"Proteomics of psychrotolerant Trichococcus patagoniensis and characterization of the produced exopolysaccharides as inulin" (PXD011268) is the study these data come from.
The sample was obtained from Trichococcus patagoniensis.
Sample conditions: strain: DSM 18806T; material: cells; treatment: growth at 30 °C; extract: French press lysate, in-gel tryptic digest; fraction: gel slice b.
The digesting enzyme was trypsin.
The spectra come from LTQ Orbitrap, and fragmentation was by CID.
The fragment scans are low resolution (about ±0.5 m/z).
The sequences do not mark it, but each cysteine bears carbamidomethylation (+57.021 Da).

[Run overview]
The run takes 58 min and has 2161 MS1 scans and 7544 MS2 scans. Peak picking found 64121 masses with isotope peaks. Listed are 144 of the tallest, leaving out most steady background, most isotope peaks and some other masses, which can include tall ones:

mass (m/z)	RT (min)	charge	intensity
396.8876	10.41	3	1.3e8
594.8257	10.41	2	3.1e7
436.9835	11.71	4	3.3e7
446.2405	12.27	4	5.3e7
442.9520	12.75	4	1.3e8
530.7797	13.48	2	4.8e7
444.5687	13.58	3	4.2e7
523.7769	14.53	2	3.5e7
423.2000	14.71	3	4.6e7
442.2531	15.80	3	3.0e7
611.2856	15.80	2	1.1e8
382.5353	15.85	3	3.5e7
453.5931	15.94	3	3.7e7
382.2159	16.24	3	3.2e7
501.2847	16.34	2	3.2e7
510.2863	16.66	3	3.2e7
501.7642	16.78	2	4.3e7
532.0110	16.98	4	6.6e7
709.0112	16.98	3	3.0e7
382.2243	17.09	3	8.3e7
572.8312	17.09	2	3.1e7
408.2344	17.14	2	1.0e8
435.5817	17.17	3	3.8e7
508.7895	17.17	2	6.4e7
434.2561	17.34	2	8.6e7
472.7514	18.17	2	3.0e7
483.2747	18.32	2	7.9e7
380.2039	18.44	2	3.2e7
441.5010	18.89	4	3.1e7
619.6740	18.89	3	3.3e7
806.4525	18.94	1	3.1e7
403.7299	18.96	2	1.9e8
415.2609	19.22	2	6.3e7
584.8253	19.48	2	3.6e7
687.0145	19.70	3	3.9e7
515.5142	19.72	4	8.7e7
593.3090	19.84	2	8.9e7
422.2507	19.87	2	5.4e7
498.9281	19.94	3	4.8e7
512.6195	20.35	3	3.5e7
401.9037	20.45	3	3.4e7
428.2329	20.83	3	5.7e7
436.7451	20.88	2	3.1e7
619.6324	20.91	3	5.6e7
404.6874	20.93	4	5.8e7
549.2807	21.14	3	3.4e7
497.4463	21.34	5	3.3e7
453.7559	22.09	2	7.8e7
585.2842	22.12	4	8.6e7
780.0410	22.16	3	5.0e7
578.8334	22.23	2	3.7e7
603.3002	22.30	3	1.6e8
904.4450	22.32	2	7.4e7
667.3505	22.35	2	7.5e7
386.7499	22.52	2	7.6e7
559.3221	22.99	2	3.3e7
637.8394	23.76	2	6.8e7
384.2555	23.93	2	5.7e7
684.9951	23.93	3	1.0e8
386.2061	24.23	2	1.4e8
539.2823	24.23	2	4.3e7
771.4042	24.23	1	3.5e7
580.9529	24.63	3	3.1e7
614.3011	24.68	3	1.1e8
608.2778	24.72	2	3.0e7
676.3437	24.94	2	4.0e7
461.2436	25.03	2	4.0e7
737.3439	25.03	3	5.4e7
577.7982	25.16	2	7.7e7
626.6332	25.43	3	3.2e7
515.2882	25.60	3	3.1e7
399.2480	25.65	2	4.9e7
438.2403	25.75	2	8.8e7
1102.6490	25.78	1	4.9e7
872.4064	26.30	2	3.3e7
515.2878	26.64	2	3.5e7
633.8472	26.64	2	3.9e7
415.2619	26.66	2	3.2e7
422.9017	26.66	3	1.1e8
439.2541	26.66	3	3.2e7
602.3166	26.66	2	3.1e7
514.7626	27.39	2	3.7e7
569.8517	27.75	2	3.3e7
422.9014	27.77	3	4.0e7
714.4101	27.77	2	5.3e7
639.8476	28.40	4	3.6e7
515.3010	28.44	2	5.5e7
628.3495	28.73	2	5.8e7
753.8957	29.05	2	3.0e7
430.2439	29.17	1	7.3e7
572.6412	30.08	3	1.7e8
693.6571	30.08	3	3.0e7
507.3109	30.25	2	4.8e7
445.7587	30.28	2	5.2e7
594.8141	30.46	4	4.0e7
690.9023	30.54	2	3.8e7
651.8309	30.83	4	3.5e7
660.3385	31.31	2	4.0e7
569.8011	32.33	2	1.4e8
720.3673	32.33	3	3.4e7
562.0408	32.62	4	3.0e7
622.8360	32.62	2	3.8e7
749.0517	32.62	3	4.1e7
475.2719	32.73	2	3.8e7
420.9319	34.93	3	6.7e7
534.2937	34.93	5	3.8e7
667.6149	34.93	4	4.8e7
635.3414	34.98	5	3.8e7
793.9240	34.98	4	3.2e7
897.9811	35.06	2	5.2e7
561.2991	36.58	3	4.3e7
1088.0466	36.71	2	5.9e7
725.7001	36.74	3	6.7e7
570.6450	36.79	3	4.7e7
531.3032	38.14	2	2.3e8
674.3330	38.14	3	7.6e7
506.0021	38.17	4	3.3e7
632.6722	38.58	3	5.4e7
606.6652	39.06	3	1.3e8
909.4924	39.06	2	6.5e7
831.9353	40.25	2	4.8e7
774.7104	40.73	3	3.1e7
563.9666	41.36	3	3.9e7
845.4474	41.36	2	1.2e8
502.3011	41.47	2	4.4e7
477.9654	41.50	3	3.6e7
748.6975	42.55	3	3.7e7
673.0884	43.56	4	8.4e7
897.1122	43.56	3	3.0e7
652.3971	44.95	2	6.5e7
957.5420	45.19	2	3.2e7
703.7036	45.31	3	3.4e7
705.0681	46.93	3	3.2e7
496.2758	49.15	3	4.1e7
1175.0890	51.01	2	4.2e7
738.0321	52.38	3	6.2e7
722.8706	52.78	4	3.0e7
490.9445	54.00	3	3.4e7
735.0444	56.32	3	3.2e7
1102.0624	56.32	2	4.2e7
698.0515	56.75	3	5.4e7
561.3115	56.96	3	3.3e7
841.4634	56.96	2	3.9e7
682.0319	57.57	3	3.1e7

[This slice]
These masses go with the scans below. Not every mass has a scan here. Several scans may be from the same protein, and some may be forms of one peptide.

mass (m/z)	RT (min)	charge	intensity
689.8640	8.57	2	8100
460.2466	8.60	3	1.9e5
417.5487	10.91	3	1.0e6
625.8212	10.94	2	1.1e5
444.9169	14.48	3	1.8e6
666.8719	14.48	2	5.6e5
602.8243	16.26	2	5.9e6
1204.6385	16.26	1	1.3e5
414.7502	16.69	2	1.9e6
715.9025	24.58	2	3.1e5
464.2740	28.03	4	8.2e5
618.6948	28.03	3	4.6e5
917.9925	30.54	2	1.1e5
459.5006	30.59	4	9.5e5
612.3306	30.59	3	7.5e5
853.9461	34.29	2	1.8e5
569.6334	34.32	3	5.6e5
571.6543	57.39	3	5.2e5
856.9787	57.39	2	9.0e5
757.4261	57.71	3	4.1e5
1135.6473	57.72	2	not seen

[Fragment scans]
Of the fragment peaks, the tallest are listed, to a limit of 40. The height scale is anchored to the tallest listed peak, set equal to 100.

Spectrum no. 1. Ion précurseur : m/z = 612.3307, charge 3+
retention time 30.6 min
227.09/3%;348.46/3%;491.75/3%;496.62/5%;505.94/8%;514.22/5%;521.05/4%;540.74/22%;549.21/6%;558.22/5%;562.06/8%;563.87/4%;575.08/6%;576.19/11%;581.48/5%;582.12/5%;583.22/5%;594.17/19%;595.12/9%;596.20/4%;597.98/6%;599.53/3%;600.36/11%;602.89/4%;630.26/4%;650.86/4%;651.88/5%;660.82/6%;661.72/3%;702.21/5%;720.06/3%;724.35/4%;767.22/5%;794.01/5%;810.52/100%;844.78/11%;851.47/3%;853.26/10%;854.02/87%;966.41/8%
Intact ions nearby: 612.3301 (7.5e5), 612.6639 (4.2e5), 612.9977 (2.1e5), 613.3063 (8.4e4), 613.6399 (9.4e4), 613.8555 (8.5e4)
Proposed sequence: KSPIADKEIEEYLATK
Match confidence: very strong, 99%
Other contenders: none
Protein: UDP-glucose 6-dehydrogenase (C8U37_10235, A0A2T5IQ34)
Interpreted peaks: [(810.52, "y14++"), (854.02, "y15++"), (540.74, "y14+++"), (594.17, "b6-H2O"), (844.78, "b15++ or y15-H2O++"), (853.26, "y7"), (966.41, "y8"), (702.21, "b12++"), (724.35, "y6"), (491.75, "b9++")]

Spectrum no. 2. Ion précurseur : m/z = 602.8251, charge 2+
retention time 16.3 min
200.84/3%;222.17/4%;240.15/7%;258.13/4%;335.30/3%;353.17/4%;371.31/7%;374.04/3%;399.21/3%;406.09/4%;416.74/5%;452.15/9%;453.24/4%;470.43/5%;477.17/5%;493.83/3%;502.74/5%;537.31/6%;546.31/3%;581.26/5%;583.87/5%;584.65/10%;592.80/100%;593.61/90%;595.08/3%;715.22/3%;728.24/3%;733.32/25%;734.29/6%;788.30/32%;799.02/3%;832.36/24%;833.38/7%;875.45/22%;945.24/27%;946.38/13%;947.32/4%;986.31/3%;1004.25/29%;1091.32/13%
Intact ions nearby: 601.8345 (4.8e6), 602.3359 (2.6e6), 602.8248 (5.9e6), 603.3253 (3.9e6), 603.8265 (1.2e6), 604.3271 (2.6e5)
Proposed sequence: ISESPTLATSAK
Match confidence: very strong, 99%
Other contenders: none
Protein: Aminotransferase (C8U37_10782, A0A2T5ILL0)
Interpreted peaks: [(788.30, "y8"), (1004.25, "y10"), (875.45, "y9"), (1091.32, "y11"), (477.17, "y5"), (502.74, "y10++"), (406.09, "y4"), (546.31, "y11++"), (728.24, "b7"), (986.31, "y10-H2O"), (399.21, "b4-H2O")]

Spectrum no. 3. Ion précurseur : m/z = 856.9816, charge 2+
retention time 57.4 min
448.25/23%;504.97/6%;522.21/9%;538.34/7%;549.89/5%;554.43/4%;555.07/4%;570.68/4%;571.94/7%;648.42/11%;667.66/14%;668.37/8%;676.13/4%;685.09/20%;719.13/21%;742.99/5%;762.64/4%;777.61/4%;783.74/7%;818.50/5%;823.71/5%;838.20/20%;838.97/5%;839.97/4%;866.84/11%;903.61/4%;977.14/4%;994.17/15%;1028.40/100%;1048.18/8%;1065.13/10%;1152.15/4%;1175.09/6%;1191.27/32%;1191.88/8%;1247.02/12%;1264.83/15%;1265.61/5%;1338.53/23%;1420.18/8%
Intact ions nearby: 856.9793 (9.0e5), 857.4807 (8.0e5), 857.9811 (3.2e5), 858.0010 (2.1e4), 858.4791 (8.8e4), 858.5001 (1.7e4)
Proposed sequence: LNFFYPLVASIPGFK
Match confidence: very strong, 99%
Other contenders: none
Protein: Aminotransferase (C8U37_10782, A0A2T5ILL0)
Interpreted peaks: [(1028.40, "y10"), (1191.27, "y11"), (1338.53, "y12"), (448.25, "y4"), (719.13, "y7"), (685.09, "b5"), (994.17, "b8"), (648.42, "y6"), (1065.13, "b9"), (522.21, "b4"), (504.97, "b4-NH3")]

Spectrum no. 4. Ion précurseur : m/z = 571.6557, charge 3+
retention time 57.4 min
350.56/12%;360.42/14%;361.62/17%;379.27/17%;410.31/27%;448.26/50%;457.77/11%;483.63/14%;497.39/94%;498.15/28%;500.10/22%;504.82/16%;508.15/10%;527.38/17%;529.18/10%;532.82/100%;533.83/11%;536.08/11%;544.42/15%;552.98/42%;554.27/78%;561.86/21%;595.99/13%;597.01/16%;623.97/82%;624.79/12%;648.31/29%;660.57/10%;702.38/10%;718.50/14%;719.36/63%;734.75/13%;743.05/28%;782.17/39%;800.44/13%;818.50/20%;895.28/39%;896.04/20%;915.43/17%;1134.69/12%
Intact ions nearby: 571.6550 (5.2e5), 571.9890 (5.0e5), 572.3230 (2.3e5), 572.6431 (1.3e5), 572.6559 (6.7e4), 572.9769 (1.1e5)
Proposed sequence: LNFFYPLVASIPGFK
Match confidence: very strong, 99%
Other contenders: none
Protein: Aminotransferase (C8U37_10782, A0A2T5ILL0)
Interpreted peaks: [(497.39, "b8++"), (719.36, "y7"), (448.26, "y4 or b7++"), (895.28, "b7"), (782.17, "b6"), (648.31, "y6"), (818.50, "y8"), (360.42, "y7++"), (800.44, "y14++ or y8-H2O")]

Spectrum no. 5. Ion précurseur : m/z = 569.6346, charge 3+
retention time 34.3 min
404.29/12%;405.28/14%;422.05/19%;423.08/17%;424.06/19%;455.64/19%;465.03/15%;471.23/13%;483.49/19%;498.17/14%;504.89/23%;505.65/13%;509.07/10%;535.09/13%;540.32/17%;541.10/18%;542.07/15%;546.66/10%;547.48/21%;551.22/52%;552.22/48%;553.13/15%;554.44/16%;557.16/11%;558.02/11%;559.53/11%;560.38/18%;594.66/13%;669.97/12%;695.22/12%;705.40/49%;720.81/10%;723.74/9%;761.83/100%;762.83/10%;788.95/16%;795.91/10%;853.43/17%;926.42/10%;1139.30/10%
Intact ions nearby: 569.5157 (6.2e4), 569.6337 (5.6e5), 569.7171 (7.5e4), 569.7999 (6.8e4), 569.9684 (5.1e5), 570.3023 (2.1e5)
Proposed sequence: SPIADKEIEEYLATK
Match confidence: strong, 90%
Other contenders: none
Protein: UDP-glucose 6-dehydrogenase (C8U37_10235, A0A2T5IQ34)
Interpreted peaks: [(761.83, "y13++"), (705.40, "y12++"), (853.43, "y7"), (669.97, "y11++"), (695.22, "b12++"), (557.16, "b10++")]

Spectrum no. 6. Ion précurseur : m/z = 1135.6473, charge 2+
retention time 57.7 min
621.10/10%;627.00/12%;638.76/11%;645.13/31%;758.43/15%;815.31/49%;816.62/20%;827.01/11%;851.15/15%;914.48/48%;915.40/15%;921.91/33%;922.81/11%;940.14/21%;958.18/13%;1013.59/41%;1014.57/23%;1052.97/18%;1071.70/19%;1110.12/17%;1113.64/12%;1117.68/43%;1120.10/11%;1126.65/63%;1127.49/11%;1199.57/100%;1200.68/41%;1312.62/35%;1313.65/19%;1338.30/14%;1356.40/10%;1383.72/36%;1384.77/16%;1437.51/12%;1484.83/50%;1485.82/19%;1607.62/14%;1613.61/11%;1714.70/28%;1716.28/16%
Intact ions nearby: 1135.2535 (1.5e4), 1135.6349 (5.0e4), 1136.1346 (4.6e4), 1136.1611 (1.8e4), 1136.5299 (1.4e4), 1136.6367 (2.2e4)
Proposed sequence: ELAELTETALGEVVGILTQKR
Match confidence: strong, 90%
Other contenders: none
Protein: GTPase HflX (hflX, A0A2T5IKH8)
Interpreted peaks: [(1199.57, "y11"), (1126.65, "p-H2O++"), (1484.83, "y14"), (815.31, "y7"), (914.48, "y8"), (1013.59, "y9"), (1200.68, "y11 M+1"), (1383.72, "y13"), (1312.62, "y12"), (645.13, "y5"), (1714.70, "y16"), (1014.57, "y9 M+1"), (1485.82, "y14 M+1"), (1313.65, "y12 M+1"), (1384.77, "y13 M+1"), (915.40, "y8 M+1"), (758.43, "y6"), (1607.62, "b16-H2O"), (958.18, "b9"), (1437.51, "b14-H2O"), (1613.61, "y15"), (1356.40, "b13")]

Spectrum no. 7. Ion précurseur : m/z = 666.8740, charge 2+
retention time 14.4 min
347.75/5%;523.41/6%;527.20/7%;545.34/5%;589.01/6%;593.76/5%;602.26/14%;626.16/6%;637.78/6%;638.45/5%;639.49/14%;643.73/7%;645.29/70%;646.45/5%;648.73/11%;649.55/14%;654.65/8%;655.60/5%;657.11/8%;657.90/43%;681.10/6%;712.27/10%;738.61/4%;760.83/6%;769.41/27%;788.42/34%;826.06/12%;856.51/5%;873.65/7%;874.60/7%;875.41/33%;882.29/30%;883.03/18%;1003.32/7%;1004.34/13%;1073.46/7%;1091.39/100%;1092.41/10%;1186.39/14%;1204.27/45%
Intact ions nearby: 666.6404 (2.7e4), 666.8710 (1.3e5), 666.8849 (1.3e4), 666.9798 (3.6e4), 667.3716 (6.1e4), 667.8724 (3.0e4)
Relative to scan 2, the neutral mass is about 128.10 Da heavier. Recurring here: scan 2's y8, y9, y10 and y11. Moved by the same mass: scan 2's b7 to 856.51 (b8 here).
Proposed sequence: KISESPTLATSAK
Match confidence: very strong, 99%
Other contenders: none
Protein: Aminotransferase (C8U37_10782, A0A2T5ILL0)
Interpreted peaks: [(1091.39, "y11"), (1204.27, "y12"), (657.90, "p-H2O++"), (788.42, "y8"), (875.41, "y9"), (1186.39, "b12"), (1004.34, "y10"), (1092.41, "y11 M+1"), (1073.46, "y11-H2O"), (527.20, "b5-H2O"), (545.34, "b5"), (856.51, "b8")]

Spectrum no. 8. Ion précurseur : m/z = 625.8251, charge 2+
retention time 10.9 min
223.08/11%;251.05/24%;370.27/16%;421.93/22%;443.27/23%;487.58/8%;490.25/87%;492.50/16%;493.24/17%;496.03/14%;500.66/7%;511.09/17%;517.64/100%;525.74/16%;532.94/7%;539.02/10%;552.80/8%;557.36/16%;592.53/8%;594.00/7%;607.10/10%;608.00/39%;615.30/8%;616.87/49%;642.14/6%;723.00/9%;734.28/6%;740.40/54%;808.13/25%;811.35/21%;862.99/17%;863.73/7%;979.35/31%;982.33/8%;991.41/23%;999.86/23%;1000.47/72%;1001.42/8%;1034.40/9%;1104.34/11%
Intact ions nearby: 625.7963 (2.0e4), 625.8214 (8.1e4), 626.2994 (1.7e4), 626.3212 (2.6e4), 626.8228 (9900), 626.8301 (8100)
Proposed sequence: HIHSQMQEIK
Match confidence: very strong, 98%
Other contenders: none
Protein: GTPase HflX (hflX, A0A2T5IKH8)
Interpreted peaks: [(1000.47, "y8"), (616.87, "p-H2O++"), (251.05, "b2"), (991.41, "b8"), (370.27, "b3-H2O"), (557.36, "y9++"), (223.08, "a2"), (1104.34, "b9"), (1001.42, "y8 M+1"), (552.80, "b9++"), (982.33, "y8-H2O"), (500.66, "y8++"), (734.28, "b6")]

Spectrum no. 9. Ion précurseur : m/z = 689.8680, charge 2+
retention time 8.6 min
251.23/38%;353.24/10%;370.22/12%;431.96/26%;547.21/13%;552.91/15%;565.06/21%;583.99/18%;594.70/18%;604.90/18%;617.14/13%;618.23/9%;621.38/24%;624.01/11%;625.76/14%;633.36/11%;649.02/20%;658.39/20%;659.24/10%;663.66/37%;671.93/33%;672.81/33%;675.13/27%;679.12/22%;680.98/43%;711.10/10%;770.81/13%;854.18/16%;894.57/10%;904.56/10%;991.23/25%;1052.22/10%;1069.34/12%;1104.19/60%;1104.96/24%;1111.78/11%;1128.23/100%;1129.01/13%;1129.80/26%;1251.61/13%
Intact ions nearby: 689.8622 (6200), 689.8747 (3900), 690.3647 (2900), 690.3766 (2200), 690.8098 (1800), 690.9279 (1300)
Compared with scan 8, this peptide measures about 128.09 Da heavier. Recurring here: scan 8's b2 and b9. Moved by the same mass, divided by the ion's charge: that scan's y8 to 1128.23 (y9 here), y9++ to 621.38 (y10++ here).
Proposed sequence: HIHSQMQEIKK
Match confidence: very strong, 99%
Other contenders: none
Protein: GTPase HflX (hflX, A0A2T5IKH8)
Interpreted peaks: [(1128.23, "y9"), (1104.19, "b9"), (680.98, "p-H2O++"), (251.23, "b2"), (991.23, "b8 or y8"), (621.38, "y10++")]

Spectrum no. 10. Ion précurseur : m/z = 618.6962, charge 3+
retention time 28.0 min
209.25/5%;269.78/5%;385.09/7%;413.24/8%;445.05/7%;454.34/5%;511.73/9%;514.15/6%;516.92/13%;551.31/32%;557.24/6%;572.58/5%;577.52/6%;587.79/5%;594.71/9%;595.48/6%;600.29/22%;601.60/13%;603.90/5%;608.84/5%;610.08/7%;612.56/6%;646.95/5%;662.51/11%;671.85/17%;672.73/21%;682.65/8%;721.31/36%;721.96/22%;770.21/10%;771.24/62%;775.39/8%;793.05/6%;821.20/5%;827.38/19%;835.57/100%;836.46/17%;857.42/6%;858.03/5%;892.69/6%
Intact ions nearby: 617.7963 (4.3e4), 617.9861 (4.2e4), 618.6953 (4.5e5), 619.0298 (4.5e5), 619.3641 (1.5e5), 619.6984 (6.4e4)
Proposed sequence: ALEVVEEKVNLINQKK
Match confidence: very strong, 99%
Other contenders: none
Protein: UDP-glucose 6-dehydrogenase (C8U37_10235, A0A2T5IQ34)
Interpreted peaks: [(835.57, "y14++"), (771.24, "y13++"), (721.31, "y12++"), (551.31, "y14-H2O+++"), (671.85, "y11++"), (516.92, "y4"), (770.21, "b7"), (413.24, "b4"), (857.42, "y7")]

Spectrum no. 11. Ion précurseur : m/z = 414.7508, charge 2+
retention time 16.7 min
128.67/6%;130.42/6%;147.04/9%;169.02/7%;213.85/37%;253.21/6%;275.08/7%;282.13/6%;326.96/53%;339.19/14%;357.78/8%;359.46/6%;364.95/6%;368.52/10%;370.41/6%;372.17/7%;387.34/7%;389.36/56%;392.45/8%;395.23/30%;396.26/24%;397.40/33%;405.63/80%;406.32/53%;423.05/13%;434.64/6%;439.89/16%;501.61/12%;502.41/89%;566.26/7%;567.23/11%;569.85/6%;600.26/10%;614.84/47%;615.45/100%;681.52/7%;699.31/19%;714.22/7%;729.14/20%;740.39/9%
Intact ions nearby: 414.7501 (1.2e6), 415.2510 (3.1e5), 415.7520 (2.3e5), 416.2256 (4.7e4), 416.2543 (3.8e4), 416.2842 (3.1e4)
Proposed sequence: VNLINQK
Match confidence: very strong, 99%
Other contenders: none
Protein: UDP-glucose 6-dehydrogenase (C8U37_10235, A0A2T5IQ34)
Interpreted peaks: [(615.45, "y5"), (502.41, "y4"), (405.63, "p-H2O++"), (389.36, "y3"), (326.96, "b3"), (213.85, "b2"), (729.14, "y6"), (423.05, "b4-NH3"), (147.04, "y1"), (372.17, "y3-NH3"), (275.08, "y2")]

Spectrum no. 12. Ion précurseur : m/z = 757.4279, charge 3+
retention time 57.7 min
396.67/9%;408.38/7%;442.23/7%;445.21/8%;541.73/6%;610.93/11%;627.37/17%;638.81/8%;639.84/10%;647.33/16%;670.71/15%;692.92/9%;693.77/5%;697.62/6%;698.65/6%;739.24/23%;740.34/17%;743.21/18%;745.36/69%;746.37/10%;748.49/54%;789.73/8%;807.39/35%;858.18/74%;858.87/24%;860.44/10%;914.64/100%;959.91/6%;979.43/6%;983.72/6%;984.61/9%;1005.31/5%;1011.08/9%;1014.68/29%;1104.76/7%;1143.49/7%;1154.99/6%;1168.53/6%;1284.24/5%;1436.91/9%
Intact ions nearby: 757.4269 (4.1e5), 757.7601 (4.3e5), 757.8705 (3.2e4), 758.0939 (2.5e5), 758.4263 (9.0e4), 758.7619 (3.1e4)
Proposed sequence: ELAELTETALGEVVGILTQKR
Match confidence: strong, 90%
Other contenders: none
Protein: GTPase HflX (hflX, A0A2T5IKH8)
Interpreted peaks: [(914.64, "y8 or y17++"), (858.18, "y16++"), (807.39, "y15++"), (1014.68, "y19++"), (743.21, "y14++"), (627.37, "y5-H2O"), (984.61, "b19++"), (408.38, "y7++"), (979.43, "y18++")]

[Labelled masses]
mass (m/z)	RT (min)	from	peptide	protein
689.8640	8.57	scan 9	HIHSQMQEIKK	hflX
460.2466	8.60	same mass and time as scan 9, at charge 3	HIHSQMQEIKK	hflX
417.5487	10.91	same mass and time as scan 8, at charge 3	HIHSQMQEIK	hflX
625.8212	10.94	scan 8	HIHSQMQEIK	hflX
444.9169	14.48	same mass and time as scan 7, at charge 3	KISESPTLATSAK	Aminotransferase (A0A2T5ILL0)
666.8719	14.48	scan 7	KISESPTLATSAK	Aminotransferase (A0A2T5ILL0)
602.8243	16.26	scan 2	ISESPTLATSAK	Aminotransferase (A0A2T5ILL0)
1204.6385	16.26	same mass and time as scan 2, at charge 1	ISESPTLATSAK	Aminotransferase (A0A2T5ILL0)
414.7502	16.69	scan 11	VNLINQK	UDP-glucose 6-dehydrogenase (A0A2T5IQ34)
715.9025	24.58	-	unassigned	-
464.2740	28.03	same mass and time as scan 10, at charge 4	ALEVVEEKVNLINQKK	UDP-glucose 6-dehydrogenase (A0A2T5IQ34)
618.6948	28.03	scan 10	ALEVVEEKVNLINQKK	UDP-glucose 6-dehydrogenase (A0A2T5IQ34)
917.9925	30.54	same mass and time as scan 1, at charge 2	KSPIADKEIEEYLATK	UDP-glucose 6-dehydrogenase (A0A2T5IQ34)
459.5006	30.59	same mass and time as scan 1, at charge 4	KSPIADKEIEEYLATK	UDP-glucose 6-dehydrogenase (A0A2T5IQ34)
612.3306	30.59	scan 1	KSPIADKEIEEYLATK	UDP-glucose 6-dehydrogenase (A0A2T5IQ34)
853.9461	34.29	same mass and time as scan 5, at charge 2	SPIADKEIEEYLATK	UDP-glucose 6-dehydrogenase (A0A2T5IQ34)
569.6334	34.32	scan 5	SPIADKEIEEYLATK	UDP-glucose 6-dehydrogenase (A0A2T5IQ34)
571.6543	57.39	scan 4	LNFFYPLVASIPGFK	Aminotransferase (A0A2T5ILL0)
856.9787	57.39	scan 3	LNFFYPLVASIPGFK	Aminotransferase (A0A2T5ILL0)
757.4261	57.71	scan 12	ELAELTETALGEVVGILTQKR	hflX
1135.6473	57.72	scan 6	ELAELTETALGEVVGILTQKR	hflX

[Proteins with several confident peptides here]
- Scans 1, 5, 10 and 11: 4 peptides of UDP-glucose 6-dehydrogenase (C8U37_10235, A0A2T5IQ34). These scans cover residues 28-58 of its 389 residues.
- Scans 2, 3, 4 and 7: 3 peptides of Aminotransferase (C8U37_10782, A0A2T5ILL0). These scans cover residues 10-22 and 302-316 of its 396 residues.
- Scans 6, 8, 9 and 12: 3 peptides of GTPase HflX (hflX, A0A2T5IKH8). These scans cover residues 28-48 and 165-175 of its 419 residues.